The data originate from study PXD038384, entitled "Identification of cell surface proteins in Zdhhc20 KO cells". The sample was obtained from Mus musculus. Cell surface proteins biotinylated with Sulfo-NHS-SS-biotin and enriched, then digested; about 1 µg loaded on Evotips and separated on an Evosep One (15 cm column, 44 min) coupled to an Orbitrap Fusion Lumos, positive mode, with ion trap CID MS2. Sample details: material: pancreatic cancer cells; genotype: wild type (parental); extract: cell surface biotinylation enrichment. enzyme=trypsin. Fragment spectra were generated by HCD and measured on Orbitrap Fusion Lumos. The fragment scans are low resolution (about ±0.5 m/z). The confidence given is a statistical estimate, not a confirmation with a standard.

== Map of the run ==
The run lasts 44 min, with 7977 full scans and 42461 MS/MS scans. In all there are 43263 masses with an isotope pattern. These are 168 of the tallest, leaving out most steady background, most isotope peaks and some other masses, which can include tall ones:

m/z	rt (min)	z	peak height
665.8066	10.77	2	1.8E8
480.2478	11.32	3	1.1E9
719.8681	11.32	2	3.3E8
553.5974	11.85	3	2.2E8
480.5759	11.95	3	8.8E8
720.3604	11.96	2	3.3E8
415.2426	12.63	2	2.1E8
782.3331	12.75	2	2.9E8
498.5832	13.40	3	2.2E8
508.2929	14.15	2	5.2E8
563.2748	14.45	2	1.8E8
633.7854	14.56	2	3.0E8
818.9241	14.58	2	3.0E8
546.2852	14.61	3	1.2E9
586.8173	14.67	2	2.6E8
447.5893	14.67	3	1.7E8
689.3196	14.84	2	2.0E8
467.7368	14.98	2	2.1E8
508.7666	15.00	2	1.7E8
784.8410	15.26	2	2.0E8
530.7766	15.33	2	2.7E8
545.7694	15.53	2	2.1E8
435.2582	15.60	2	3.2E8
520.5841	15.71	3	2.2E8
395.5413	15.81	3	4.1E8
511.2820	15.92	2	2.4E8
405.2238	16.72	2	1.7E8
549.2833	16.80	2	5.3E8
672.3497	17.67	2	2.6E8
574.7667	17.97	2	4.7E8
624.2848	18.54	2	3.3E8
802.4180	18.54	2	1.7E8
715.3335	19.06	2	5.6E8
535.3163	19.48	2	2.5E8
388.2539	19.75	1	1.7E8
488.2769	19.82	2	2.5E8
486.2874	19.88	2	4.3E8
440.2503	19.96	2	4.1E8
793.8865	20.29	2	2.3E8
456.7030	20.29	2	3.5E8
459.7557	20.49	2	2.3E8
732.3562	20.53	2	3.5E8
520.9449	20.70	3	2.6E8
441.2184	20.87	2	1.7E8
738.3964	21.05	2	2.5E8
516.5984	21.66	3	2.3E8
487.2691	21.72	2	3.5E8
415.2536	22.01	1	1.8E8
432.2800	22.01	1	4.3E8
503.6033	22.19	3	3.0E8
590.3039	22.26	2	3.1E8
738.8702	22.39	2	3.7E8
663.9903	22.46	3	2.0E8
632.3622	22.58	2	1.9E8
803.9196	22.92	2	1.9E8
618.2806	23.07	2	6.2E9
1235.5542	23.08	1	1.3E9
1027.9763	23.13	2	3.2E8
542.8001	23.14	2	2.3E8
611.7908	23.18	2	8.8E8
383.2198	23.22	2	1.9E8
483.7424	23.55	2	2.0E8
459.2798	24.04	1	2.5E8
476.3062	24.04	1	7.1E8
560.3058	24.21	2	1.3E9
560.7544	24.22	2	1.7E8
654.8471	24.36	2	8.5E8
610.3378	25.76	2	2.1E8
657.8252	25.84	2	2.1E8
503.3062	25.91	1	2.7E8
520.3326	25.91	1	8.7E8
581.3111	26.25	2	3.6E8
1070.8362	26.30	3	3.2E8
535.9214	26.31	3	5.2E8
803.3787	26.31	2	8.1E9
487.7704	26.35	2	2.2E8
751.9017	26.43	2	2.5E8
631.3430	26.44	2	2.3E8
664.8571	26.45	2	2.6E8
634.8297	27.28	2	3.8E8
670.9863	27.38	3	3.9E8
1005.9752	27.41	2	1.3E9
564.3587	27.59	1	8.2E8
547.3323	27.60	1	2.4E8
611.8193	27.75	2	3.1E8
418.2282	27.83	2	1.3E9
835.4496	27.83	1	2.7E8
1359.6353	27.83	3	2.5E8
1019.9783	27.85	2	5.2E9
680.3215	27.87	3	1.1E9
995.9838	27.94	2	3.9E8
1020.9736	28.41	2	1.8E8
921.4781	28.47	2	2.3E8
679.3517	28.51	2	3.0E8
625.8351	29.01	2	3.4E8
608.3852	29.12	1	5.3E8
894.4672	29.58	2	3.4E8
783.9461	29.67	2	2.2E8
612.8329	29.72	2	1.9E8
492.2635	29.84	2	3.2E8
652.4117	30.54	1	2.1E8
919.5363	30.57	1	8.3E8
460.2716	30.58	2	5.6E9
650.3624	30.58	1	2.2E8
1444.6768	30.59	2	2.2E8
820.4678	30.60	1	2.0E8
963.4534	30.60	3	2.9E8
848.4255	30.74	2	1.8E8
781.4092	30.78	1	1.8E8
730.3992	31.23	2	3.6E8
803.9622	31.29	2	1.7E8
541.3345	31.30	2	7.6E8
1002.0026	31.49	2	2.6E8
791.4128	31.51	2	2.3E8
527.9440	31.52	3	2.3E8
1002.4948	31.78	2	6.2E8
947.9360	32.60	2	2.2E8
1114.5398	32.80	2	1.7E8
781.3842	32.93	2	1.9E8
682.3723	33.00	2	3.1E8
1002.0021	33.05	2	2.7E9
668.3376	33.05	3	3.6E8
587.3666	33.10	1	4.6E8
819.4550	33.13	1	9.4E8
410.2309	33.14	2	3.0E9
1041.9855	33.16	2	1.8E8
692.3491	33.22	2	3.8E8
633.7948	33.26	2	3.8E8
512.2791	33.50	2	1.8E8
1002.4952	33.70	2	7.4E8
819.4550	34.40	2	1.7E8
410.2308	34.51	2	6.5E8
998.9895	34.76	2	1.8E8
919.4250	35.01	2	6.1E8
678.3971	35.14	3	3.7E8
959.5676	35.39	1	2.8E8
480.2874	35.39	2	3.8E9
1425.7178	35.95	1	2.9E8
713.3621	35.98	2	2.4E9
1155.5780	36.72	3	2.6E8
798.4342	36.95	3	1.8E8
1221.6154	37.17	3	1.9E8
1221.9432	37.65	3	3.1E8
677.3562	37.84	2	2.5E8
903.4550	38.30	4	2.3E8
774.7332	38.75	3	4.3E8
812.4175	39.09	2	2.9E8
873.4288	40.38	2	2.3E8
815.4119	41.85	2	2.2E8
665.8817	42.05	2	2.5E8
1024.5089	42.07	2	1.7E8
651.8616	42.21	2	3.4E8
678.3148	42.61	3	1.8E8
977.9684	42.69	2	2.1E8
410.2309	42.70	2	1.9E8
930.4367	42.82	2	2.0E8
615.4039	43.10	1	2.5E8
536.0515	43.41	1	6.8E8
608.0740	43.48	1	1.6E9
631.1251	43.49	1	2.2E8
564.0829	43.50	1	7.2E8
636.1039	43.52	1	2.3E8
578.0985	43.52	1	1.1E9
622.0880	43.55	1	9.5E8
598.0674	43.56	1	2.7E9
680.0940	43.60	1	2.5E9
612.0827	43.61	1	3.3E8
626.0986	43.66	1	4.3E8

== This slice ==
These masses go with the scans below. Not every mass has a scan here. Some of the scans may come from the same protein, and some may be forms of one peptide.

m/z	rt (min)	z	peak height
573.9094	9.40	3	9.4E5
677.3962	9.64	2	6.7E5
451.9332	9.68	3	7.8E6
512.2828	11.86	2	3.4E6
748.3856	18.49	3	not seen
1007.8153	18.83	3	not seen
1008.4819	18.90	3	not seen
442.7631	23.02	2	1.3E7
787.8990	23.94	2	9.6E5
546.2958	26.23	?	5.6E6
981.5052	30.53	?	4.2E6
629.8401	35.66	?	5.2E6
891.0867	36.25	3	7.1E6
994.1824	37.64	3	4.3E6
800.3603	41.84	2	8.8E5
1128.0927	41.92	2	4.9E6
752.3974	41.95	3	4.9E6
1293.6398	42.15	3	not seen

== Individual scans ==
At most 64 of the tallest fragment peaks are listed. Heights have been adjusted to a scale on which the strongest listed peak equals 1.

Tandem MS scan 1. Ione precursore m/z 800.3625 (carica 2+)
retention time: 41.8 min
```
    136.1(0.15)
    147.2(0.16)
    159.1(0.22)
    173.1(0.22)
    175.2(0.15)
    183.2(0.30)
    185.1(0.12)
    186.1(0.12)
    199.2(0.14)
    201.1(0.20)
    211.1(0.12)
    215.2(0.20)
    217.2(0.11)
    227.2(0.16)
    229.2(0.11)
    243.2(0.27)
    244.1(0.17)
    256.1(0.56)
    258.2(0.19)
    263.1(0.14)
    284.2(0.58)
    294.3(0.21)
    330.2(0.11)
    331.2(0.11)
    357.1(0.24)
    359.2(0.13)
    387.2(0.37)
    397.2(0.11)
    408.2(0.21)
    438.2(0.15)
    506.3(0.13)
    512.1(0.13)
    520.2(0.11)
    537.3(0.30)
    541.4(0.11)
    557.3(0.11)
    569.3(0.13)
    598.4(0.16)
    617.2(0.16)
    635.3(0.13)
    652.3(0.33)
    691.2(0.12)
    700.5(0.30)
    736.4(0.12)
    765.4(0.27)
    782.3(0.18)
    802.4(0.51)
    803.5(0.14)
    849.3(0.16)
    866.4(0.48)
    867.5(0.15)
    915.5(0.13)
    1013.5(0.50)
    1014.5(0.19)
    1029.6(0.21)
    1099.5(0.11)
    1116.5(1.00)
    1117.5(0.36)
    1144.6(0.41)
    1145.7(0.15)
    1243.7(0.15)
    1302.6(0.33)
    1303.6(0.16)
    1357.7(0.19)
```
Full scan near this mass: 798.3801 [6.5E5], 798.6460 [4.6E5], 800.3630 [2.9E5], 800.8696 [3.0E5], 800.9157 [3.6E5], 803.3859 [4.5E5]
Assigned peaks:
- y1 +K, 147.2
- y2 +F, 294.3
- y3 +N, 408.2
- y4 +E, 537.3
- y5 +D, 652.3
- y6 +L, 765.4
- y7 +T, 866.4
- y8 +F, 1013.5
- y9 +C, 1116.5
- y10 +W, 1302.6
- y11++ +P, 700.5
- b2 +EA, 201.1
- y4-NH3, 520.2
- y5-NH3, 635.3
- b2-H2O, 183.2
- b5-H2O, 569.3
- a2, 173.1
- W immonium, 159.1
- y7 M+1, 867.5
- y8 M+1, 1014.5
- y9 M+1, 1117.5
- y10 M+1, 1303.6
Rank 1: EAPWCFTLDENFK (confidence 0.99)

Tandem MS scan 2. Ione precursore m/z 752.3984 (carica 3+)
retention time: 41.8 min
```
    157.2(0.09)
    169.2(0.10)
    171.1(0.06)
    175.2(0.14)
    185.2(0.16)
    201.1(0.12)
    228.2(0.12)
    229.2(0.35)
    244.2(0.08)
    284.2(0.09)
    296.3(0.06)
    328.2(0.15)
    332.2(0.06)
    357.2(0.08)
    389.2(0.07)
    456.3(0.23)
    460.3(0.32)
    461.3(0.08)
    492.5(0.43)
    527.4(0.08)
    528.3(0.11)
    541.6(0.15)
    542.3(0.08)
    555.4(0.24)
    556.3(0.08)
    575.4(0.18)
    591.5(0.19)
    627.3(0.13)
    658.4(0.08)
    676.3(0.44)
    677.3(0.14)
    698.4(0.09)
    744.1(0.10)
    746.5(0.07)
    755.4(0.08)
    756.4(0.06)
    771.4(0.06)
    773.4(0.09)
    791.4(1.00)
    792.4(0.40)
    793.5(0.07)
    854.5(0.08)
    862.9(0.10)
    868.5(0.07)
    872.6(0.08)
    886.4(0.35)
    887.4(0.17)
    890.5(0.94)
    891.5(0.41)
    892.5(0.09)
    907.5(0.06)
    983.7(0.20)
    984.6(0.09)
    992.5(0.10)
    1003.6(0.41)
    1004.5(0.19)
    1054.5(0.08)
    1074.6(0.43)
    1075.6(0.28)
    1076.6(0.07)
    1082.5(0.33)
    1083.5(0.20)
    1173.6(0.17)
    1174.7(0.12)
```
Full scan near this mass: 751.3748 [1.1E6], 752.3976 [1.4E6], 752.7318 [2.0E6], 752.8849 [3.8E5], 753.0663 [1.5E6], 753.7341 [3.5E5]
Assigned peaks:
- y1 +R, 175.2
- y3 +TL, 389.2
- y4 +A, 460.3
- y5 +D, 575.4
- y6 +T, 676.3
- y7 +D, 791.4
- y8 +V, 890.5
- y9 +L, 1003.6
- y10 +A, 1074.6
- y11 +V, 1173.6
- b2 +VE, 229.2
- b3 +V, 328.2
- b4 +Q, 456.3
- b5 +V, 555.4
- b7 +SE, 771.4
- b8 +D, 886.4
- b9++ +P, 492.5
- b10 +V, 1082.5
- b11++ +V, 591.5
- b12++ +A, 627.3
- y1-H2O, 157.2
- y6-H2O, 658.4
- y7-H2O, 773.4
- y8-H2O, 872.6
- b8-H2O, 868.5
- a2, 201.1
- a5, 527.4
- precursor-H2O+++, 746.5
- y4 M+1, 461.3
- b5 M+1, 556.3
- y6 M+1, 677.3
- y7 M+1, 792.4
- b8 M+1, 887.4
- y8 M+1, 891.5
- y9 M+1, 1004.5
- y10 M+1, 1075.6
- b10 M+1, 1083.5
- y11 M+1, 1174.7
Rank 1: VEVQVSEDPVVALVDTDATLR (confidence 0.99)

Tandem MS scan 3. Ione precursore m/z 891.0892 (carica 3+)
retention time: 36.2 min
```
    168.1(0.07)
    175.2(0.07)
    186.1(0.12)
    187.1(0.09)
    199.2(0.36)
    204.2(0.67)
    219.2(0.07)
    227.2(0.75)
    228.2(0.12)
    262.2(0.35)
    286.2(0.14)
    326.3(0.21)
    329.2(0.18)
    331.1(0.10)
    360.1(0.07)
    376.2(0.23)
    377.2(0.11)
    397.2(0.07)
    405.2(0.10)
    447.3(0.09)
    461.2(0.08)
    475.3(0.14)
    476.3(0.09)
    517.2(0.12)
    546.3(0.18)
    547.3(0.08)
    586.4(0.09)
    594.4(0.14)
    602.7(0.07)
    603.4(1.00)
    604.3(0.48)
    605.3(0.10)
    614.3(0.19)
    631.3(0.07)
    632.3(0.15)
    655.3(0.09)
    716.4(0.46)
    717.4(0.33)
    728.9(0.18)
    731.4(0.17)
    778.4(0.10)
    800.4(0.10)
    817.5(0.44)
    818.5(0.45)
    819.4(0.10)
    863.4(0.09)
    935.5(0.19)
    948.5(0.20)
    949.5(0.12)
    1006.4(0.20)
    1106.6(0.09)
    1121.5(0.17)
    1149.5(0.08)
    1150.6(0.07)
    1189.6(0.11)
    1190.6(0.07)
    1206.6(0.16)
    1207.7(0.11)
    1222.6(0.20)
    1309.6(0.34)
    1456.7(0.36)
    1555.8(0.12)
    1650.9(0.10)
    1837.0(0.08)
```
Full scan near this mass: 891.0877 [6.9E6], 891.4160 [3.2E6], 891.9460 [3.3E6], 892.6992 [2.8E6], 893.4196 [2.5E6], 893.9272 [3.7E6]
Assigned peaks: no ion series assigned
Rank 1: no reliable match

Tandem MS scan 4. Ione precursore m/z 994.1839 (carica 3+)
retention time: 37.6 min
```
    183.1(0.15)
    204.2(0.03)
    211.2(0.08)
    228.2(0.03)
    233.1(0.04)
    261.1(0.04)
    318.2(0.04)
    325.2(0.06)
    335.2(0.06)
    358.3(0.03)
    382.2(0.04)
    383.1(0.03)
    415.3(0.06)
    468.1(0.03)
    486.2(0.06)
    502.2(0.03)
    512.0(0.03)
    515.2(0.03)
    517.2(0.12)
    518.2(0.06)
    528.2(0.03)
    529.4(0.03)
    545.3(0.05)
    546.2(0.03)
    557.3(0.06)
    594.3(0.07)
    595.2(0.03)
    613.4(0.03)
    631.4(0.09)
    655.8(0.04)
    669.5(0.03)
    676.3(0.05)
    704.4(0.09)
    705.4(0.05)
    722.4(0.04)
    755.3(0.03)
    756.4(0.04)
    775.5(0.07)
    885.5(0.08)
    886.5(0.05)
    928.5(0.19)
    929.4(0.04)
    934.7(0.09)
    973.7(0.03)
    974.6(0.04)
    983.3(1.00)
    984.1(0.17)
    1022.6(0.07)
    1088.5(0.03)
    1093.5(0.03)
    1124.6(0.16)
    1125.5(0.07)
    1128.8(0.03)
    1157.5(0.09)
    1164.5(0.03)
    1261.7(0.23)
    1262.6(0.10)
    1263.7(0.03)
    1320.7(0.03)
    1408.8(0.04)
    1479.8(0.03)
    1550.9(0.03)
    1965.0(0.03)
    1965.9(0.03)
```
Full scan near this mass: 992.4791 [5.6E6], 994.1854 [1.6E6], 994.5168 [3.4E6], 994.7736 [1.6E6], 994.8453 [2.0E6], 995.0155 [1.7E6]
Assigned peaks:
- y6, 594.3
- y7 +Q, 722.4
- y9 +HY, 1022.6
- y10 +A, 1093.5
- y11 +A, 1164.5
- y12 +P, 1261.7
- y12++, 631.4
- y13 +F, 1408.8
- y14 +A, 1479.8
- y15 +A, 1550.9
- y18++ +PGY, 934.7
- y19 +P, 1965.0
- y19++, 983.3
- y19+++, 655.8
- b2 +FI, 261.1
- b3 +P, 358.3
- y7-H2O, 704.4
- a2, 233.1
- y6 M+1, 595.2
- y7-H2O M+1, 705.4
- y12 M+1, 1262.6
- y19 M+1, 1965.9
Rank 1: FIPINGYPIPPGYAAFPAAHYQPAGPPR as its M+1 isotope (confidence 0.80); else FIPIN[Deamidated]GYPIPPGYAAFPAAHYQPAGPPR (confidence 0.20)
A deamidated peptide is hard to tell from a heavier isotope of the unmodified one.

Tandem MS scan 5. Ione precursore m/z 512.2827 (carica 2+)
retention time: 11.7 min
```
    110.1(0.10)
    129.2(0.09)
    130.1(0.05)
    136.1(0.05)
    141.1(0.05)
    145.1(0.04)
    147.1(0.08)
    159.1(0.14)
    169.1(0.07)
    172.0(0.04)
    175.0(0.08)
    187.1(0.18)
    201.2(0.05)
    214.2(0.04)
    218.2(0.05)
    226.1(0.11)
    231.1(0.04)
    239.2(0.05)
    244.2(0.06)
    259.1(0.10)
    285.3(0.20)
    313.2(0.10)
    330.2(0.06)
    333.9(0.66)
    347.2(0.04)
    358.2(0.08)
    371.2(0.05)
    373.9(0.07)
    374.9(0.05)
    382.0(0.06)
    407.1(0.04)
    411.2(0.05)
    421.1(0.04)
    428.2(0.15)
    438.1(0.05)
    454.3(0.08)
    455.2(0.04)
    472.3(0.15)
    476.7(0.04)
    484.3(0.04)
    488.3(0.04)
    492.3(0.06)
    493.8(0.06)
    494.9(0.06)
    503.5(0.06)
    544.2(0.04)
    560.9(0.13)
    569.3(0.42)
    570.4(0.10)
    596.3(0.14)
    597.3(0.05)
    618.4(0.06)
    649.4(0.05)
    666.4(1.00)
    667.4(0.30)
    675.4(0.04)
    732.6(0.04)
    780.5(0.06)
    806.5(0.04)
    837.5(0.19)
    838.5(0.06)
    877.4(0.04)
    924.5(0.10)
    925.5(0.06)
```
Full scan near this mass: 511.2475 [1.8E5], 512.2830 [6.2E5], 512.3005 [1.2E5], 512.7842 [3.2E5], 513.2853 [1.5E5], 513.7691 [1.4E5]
Assigned peaks:
- y1 +R, 175.0
- y4 +PSI, 472.3
- y5 +P, 569.3
- y5++, 285.3
- y6 +P, 666.4
- y6++, 333.9
- y7 +N, 780.5
- y8 +G, 837.5
- y9 +S, 924.5
- b2 +VS, 187.1
- b3 +G, 244.2
- y4-H2O, 454.3
- b2-H2O, 169.1
- b3-H2O, 226.1
- b5-NH3, 438.1
- a2, 159.1
- a4, 330.2
- y5 M+1, 570.4
- y6 M+1, 667.4
- y8 M+1, 838.5
- y9 M+1, 925.5
Rank 1: VSGNPPPSIR (confidence 0.99)

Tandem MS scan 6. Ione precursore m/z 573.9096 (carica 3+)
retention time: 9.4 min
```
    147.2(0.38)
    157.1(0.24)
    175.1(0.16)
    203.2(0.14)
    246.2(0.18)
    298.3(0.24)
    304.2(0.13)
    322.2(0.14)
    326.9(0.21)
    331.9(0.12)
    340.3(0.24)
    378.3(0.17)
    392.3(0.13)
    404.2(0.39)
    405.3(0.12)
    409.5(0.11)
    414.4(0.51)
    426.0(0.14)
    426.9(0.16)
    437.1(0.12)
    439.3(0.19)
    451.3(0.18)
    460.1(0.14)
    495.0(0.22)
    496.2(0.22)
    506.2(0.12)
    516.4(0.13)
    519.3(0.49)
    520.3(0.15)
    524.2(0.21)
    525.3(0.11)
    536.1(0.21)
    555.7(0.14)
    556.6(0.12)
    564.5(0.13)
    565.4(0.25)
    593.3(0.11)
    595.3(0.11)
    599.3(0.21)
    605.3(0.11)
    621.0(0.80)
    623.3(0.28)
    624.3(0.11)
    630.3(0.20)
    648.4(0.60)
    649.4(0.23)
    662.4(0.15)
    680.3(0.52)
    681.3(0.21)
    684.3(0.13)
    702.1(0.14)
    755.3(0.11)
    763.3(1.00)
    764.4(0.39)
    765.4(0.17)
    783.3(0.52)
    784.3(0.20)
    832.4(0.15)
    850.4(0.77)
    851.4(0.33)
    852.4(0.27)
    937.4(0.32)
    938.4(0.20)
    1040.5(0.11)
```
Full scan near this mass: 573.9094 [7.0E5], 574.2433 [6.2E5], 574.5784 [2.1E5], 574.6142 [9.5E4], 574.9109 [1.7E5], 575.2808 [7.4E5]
Assigned peaks:
- y1 +K, 147.2
- y2 +V, 246.2
- y4 +GT, 404.2
- y5 +D, 519.3
- y6 +E, 648.4
- y7 +D, 763.3
- y8 +S, 850.4
- y8++, 426.0
- y9 +S, 937.4
- y10 +C, 1040.5
- b3 +SPH, 322.2
- b5 +SD, 524.2
- b6 +V, 623.3
- b7 +G, 680.3
- b8 +C, 783.3
- b8++, 392.3
- y6-H2O, 630.3
- b3-H2O, 304.2
- b5-H2O, 506.2
- b6-H2O, 605.3
- b9-H2O++, 426.9
- a2, 157.1
- a5, 496.2
- a6, 595.3
- y4 M+1, 405.3
- y5 M+1, 520.3
- b6 M+1, 624.3
- y6 M+1, 649.4
- b7 M+1, 681.3
- y7 M+1, 764.4
- b8 M+1, 784.3
- y8 M+1, 851.4
- y9 M+1, 938.4
Rank 1: SPHSDVGCSSDEDGTVK (confidence 0.99)

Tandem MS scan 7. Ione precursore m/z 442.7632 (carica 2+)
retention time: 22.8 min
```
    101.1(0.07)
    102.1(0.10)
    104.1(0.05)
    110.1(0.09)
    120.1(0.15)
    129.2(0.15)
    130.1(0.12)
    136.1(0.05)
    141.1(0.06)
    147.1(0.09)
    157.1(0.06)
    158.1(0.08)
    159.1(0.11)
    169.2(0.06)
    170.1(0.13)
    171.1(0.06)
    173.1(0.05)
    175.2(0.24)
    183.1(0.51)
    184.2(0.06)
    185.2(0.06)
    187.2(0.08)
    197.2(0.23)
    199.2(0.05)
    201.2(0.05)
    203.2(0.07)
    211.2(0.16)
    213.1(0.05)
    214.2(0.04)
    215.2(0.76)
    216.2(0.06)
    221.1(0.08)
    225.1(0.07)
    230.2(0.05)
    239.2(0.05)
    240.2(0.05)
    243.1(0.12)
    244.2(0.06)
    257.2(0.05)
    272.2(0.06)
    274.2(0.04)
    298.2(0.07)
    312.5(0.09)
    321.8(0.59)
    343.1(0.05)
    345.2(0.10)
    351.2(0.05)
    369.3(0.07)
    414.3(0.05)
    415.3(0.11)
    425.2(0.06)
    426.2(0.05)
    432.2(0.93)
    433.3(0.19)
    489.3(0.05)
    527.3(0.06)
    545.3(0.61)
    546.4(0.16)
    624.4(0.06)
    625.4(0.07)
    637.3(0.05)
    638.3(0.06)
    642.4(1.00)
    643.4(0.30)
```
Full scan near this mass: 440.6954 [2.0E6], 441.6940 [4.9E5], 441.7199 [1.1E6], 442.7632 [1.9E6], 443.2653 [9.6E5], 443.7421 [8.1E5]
Assigned peaks:
- y1 +R, 175.2
- y2 +V, 274.2
- y3 +A, 345.2
- y4 +S, 432.2
- y5 +L, 545.3
- y6 +P, 642.4
- y6++, 321.8
- b2 +EL, 243.1
- y1-H2O, 157.1
- y1-NH3, 158.1
- y2-NH3, 257.2
- y4-H2O, 414.3
- y4-NH3, 415.3
- y5-H2O, 527.3
- y6-H2O, 624.4
- y6-NH3, 625.4
- b2-H2O, 225.1
- a1, 102.1
- a2, 215.2
- y4 M+1, 433.3
- y5 M+1, 546.4
- y6 M+1, 643.4
Rank 1: ELPLSAVR (confidence 0.99)

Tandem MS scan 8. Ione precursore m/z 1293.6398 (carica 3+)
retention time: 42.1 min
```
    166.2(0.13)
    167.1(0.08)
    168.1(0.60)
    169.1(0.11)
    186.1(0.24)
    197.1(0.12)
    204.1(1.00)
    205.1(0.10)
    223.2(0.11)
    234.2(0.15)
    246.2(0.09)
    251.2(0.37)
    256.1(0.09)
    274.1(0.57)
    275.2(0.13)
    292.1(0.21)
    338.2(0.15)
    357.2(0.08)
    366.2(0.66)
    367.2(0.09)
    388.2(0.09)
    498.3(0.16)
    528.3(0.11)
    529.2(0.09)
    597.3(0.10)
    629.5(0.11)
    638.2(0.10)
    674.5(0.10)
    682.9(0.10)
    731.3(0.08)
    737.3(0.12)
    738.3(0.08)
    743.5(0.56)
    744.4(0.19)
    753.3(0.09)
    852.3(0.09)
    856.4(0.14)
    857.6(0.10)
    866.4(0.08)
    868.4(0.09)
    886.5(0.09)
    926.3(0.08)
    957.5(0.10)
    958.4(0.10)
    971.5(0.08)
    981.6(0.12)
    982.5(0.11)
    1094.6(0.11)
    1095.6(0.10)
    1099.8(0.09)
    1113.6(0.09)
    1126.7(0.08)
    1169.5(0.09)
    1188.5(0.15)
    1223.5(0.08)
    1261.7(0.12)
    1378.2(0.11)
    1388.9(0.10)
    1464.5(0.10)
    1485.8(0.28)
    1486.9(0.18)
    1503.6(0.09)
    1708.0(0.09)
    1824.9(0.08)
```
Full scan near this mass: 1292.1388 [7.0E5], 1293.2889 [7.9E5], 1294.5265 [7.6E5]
Assigned peaks:
- y2 +VK, 246.2
- y7, 743.5
- y8 +L, 856.4
- y9 +T, 957.5
- y11 +GV, 1113.6
- y13 +QF, 1388.9
- y14 +P, 1485.8
- y17 +THT, 1824.9
- b2 +LH, 251.2
- b3 +S, 338.2
- b6 +QGD, 638.2
- b7 +V, 737.3
- b8 +E, 866.4
- b9 +D, 981.6
- b10 +I, 1094.6
- b13 +FFD, 1503.6
- y3-H2O, 357.2
- y5-NH3, 528.3
- y6-NH3, 629.5
- a2, 223.2
- y7 M+1, 744.4
- y14 M+1, 1486.9
Rank 1: LHSQGDVEDIFFDSYSVNTHTPQFGVTLPTGIEVK as its M+1 isotope (confidence 0.95)

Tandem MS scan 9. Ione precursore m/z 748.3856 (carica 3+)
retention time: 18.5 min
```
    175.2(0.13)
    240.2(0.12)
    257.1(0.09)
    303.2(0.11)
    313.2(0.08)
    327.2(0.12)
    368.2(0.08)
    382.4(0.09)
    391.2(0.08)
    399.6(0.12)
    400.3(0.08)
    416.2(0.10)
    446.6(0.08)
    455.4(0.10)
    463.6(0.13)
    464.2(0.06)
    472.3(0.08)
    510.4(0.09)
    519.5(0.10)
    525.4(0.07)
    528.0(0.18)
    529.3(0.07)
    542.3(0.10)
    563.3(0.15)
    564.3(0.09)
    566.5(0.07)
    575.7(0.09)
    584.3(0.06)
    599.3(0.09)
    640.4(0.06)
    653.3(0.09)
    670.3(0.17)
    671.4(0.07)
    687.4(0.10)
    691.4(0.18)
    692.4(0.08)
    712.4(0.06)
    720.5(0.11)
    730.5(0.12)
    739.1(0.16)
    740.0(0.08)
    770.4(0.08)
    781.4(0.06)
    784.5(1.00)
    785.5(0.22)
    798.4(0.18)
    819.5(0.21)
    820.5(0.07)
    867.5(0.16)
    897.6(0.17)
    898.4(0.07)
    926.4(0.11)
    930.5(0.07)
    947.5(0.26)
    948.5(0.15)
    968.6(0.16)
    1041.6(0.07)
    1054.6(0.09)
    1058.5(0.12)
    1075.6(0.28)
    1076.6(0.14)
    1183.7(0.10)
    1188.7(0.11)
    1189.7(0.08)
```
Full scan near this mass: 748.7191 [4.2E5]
Assigned peaks:
- y1 +R, 175.2
- y2 +Q, 303.2
- y3 +L, 416.2
- y4 +F, 563.3
- y5 +Q, 691.4
- y6 +Q, 819.5
- y7 +Q, 947.5
- y8 +Q, 1075.6
- y9 +L, 1188.7
- b4, 542.3
- b5 +Q, 670.3
- b6 +Q, 798.4
- b7 +Q, 926.4
- b7++, 464.2
- b8 +Q, 1054.6
- b8++, 528.0
- b9++ +L, 584.3
- b11++ +QQ, 712.4
- y7-NH3, 930.5
- y8-NH3, 1058.5
- y8-H2O++, 529.3
- b4-NH3, 525.4
- b5-NH3, 653.3
- b6-NH3, 781.4
- a2, 257.1
- a6, 770.4
- b5 M+1, 671.4
- y5 M+1, 692.4
- y6 M+1, 820.5
- y7 M+1, 948.5
- y8 M+1, 1076.6
- y9 M+1, 1189.7
Rank 1: QREQQQQQLQQQQFLQR as its M+1 isotope (confidence 0.99)

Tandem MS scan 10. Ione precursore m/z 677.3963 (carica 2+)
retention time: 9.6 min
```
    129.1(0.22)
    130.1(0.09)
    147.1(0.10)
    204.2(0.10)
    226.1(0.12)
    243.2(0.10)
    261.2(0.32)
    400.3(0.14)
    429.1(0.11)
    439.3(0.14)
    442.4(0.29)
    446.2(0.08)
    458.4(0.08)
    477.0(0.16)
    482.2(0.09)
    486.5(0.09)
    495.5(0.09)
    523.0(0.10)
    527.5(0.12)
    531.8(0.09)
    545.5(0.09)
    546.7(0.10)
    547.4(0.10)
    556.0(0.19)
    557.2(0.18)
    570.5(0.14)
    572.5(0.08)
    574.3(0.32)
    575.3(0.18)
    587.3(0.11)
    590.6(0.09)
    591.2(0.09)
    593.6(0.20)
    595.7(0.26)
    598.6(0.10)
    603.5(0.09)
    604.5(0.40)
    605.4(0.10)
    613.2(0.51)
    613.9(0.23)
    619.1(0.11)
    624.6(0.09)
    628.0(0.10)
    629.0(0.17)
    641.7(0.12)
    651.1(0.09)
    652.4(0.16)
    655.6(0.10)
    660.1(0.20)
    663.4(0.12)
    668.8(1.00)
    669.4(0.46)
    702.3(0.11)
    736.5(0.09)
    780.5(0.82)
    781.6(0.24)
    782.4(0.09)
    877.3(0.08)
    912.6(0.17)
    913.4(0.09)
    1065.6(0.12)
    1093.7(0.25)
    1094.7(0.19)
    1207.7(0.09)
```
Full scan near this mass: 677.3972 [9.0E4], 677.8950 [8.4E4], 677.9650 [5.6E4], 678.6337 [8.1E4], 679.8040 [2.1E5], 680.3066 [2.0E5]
Assigned peaks:
- y1 +K, 147.1
- y2 +N, 261.2
- y5 +PSE, 574.3
- y6 +K, 702.3
- y8 +PL, 912.6
- b4, 442.4
- b6 +PL, 652.4
- b7 +K, 780.5
- b10 +PSE, 1093.7
- b11 +N, 1207.7
- b11++, 604.5
- y1-H2O, 129.1
- y2-H2O, 243.2
- precursor-H2O++, 668.8
- b7 M+1, 781.6
- y8 M+1, 913.4
- b10 M+1, 1094.7
Rank 1: TALRPLKPSENK (confidence 0.99)

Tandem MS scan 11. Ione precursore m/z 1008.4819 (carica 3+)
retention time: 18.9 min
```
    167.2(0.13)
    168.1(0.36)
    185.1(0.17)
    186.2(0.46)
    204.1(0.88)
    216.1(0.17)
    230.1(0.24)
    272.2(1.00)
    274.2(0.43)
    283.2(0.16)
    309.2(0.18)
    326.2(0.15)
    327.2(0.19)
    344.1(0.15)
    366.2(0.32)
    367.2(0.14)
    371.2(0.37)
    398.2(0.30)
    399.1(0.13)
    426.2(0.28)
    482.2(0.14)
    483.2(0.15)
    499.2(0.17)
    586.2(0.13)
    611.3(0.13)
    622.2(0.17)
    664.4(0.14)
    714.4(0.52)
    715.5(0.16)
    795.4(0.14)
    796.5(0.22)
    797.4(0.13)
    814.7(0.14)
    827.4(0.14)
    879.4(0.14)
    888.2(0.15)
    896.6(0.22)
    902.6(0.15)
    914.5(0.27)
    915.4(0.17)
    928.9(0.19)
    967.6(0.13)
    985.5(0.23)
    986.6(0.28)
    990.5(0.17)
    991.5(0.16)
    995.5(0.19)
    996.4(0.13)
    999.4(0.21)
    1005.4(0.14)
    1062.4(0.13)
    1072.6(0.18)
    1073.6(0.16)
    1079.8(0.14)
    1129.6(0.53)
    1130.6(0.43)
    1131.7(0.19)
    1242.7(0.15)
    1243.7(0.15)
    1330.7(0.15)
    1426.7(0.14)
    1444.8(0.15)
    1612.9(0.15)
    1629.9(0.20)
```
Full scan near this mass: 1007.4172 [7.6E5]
Assigned peaks:
- y3 +HSK, 371.2
- y3++, 186.2
- y4 +Q, 499.2
- y6 +SQ, 714.4
- y7 +L, 827.4
- y8 +S, 914.5
- y9 +A, 985.5
- y10 +S, 1072.6
- y11 +G, 1129.6
- y12 +L, 1242.7
- y17++, 896.6
- b2 +QT, 230.1
- b3 +N, 344.1
- y2-H2O, 216.1
- y14-NH3, 1426.7
- y27-H2O++, 1330.7
- b3-H2O, 326.2
- b3-NH3, 327.2
- b4-NH3, 426.2
- b5-NH3, 483.2
- b6-NH3, 611.3
- b8-H2O, 795.4
- b8-NH3, 796.5
- b5-H2O or y4-NH3, 482.2
- y19++ or y9-H2O, 967.6
- y6 M+1, 715.5
- b8-NH3 M+1, 797.4
- y8 M+1, 915.4
- y11 M+1, 1130.6
Rank 1: QTNVGQNASTSAAYGQNSLGSASLSQQHSK as its M+2 isotope (confidence 0.85)

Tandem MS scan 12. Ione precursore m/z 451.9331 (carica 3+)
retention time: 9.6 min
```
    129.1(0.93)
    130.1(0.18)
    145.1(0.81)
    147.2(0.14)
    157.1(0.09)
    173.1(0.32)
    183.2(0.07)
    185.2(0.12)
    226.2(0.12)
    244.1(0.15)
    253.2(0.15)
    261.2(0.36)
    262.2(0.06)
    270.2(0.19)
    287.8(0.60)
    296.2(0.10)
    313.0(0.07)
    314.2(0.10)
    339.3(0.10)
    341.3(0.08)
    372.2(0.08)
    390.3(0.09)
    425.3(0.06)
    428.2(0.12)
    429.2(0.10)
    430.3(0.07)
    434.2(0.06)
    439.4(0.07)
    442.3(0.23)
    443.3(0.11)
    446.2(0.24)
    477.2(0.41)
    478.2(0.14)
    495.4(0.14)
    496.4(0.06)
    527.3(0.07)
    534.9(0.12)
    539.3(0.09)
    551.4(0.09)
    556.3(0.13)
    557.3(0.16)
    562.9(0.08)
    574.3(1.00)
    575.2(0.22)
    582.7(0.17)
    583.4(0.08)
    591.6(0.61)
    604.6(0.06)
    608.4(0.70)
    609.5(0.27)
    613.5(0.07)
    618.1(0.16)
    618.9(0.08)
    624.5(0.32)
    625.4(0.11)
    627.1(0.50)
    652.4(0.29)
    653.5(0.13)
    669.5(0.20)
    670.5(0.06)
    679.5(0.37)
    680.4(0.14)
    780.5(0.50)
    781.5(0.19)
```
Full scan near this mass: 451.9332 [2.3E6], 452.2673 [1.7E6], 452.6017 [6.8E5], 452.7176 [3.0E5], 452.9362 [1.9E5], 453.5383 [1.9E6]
The same neutral mass as scan 10, at another charge and at about the same time. Recurring here: that scan's b4, b6, b7, b11++, y1, y2 and y5.
Assigned peaks:
- y1 +K, 147.2
- y2 +N, 261.2
- y3 +E, 390.3
- y4 +S, 477.2
- y5 +P, 574.3
- y5++, 287.8
- y9++, 534.9
- y10++ +L, 591.6
- y11++ +A, 627.1
- b2 +TA, 173.1
- b4 +LR, 442.3
- b5 +P, 539.3
- b5++, 270.2
- b6 +L, 652.4
- b7 +K, 780.5
- b8++ +P, 439.4
- b11++ +SEN, 604.6
- y1-H2O, 129.1
- y2-NH3, 244.1
- y3-H2O, 372.2
- y5-H2O, 556.3
- y5-NH3, 557.3
- b4-NH3, 425.3
- a2, 145.1
- precursor-H2O+++, 446.2
- y4 M+1, 478.2
- y5 M+1, 575.2
- b6 M+1, 653.5
- b7 M+1, 781.5
Rank 1: TALRPLKPSENK (confidence 0.99)

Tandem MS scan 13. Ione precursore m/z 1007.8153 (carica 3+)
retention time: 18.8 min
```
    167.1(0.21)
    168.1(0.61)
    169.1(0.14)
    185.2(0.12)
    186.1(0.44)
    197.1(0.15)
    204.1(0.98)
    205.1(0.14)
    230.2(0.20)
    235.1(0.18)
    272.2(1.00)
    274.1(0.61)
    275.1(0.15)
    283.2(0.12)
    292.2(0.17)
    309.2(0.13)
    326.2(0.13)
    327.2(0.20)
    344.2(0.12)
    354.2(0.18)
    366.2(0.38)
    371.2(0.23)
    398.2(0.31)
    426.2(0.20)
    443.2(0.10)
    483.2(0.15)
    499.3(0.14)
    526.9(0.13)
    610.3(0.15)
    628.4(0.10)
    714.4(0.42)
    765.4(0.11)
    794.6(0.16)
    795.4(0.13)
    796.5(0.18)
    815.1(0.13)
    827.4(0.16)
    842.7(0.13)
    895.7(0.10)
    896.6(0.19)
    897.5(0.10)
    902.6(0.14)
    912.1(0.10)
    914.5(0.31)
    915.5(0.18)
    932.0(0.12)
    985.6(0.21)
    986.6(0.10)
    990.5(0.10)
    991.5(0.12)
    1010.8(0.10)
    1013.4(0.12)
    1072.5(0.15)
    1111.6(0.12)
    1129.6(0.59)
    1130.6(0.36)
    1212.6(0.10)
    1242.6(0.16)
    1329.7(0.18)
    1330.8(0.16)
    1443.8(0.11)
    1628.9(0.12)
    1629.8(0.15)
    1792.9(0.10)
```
Assigned peaks:
- y3 +HSK, 371.2
- y3++, 186.1
- y4 +Q, 499.3
- y6 +SQ, 714.4
- y7 +L, 827.4
- y8 +S, 914.5
- y9 +A, 985.6
- y10 +S, 1072.5
- y11 +G, 1129.6
- y12 +L, 1242.6
- y13 +S, 1329.7
- y14 +N, 1443.8
- y16 +GQ, 1628.9
- y16++, 815.1
- y18++ +AY, 932.0
- b2 +QT, 230.2
- b3 +N, 344.2
- b4 +V, 443.2
- b6 +GQ, 628.4
- y3-NH3, 354.2
- y11-H2O, 1111.6
- b3-H2O, 326.2
- b3-NH3, 327.2
- b4-NH3, 426.2
- b5-NH3, 483.2
- b8-NH3, 796.5
- b13-H2O, 1212.6
- b6-H2O or y5-NH3, 610.3
- y17++ or y8-H2O, 896.6
- y8 M+1, 915.5
- y9 M+1, 986.6
- y11 M+1, 1130.6
- y13 M+1, 1330.8
- y16 M+1, 1629.8
Rank 1: QTNVGQNASTSAAYGQNSLGSASLSQQHSK (confidence 0.99)

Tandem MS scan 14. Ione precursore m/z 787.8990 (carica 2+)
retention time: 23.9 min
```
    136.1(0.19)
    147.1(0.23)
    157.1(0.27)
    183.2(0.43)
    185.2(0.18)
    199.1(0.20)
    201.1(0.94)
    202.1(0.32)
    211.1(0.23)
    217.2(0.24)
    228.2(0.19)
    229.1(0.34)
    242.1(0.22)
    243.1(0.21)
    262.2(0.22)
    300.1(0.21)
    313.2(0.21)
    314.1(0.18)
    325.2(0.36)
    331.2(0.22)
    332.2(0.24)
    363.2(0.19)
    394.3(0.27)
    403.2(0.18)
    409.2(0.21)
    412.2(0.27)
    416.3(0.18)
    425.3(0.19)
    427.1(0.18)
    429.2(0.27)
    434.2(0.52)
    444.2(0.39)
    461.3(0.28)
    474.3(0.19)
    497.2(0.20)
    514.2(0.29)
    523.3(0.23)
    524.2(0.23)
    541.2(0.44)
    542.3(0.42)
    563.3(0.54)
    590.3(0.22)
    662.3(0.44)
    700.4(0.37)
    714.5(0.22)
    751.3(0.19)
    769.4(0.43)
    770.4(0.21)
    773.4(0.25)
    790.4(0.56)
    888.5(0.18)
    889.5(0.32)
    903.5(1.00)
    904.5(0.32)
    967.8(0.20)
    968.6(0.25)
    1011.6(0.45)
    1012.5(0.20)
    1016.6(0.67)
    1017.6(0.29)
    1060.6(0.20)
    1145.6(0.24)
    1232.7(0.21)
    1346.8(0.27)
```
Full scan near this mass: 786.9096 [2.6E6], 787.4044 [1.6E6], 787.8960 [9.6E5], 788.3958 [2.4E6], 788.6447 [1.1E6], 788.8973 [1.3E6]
Assigned peaks:
- y1 +K, 147.1
- y2 +D, 262.2
- y3 +T, 363.2
- y4 +A, 434.2
- y5 +E, 563.3
- y6 +V, 662.3
- y7 +Q, 790.4
- y8 +I, 903.5
- y9 +I, 1016.6
- y10 +E, 1145.6
- y11 +S, 1232.7
- y12 +N, 1346.8
- b2 +EV, 229.1
- y4-H2O, 416.3
- y7-NH3, 773.4
- y13-H2O++, 714.5
- b2-H2O, 211.1
- b3-H2O, 325.2
- b4-H2O, 412.2
- b5-H2O, 541.2
- a2, 201.1
- y8 M+1, 904.5
- y9 M+1, 1017.6
Rank 1: EVNSEIIQVEATDK (confidence 0.99)

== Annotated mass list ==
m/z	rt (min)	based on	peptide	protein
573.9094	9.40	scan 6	SPHSDVGCSSDEDGTVK	Ror1
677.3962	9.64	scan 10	TALRPLKPSENK	Cd276
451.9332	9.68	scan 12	TALRPLKPSENK	Cd276
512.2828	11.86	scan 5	VSGNPPPSIR	Ror1
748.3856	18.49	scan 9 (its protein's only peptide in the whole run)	QREQQQQQLQQQQFLQR as its M+1 isotope	Maml1 (rests on one peptide)
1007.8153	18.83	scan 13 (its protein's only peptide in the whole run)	QTNVGQNASTSAAYGQNSLGSASLSQQHSK	Maml1 (rests on one peptide)
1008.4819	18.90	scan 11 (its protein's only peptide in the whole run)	QTNVGQNASTSAAYGQNSLGSASLSQQHSK as its M+2 isotope	Maml1 (rests on one peptide)
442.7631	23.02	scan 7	ELPLSAVR	Ror1
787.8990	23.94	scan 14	EVNSEIIQVEATDK	Fat1
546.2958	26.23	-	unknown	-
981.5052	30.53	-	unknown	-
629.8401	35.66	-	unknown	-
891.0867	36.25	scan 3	unknown	-
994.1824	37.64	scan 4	FIPINGYPIPPGYAAFPAAHYQPAGPPR as its M+1 isotope (uncertain)	Ror1
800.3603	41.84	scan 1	EAPWCFTLDENFK	Ror1
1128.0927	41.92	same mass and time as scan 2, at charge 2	VEVQVSEDPVVALVDTDATLR	Cd276
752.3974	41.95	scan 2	VEVQVSEDPVVALVDTDATLR	Cd276
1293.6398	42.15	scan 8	LHSQGDVEDIFFDSYSVNTHTPQFGVTLPTGIEVK as its M+1 isotope	Fat1

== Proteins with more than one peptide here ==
- Scans 1, 4, 5, 6 and 7: 5 peptides of Inactive tyrosine-protein kinase transmembrane receptor ROR1 (Ror1, Q9Z139). These scans cover residues 81-90, 370-382, 467-474, 568-584 and 816-843 of its 937 residues.
- Scans 2, 10 and 12: 2 peptides of CD276 antigen (Cd276, Q8VE98). These scans cover residues 29-49 and 297-308 of its 316 residues.
- Scans 8 and 14: 2 peptides of FAT atypical cadherin 1 (Fat1, A0A1L1SQU7). These scans cover residues 694-728 and 837-850 of its 4645 residues.
- Scans 9, 11 and 13: 2 peptides of Mastermind-like protein 1 (Maml1, Q6T264). These scans cover residues 639-655 and 789-818 of its 1020 residues.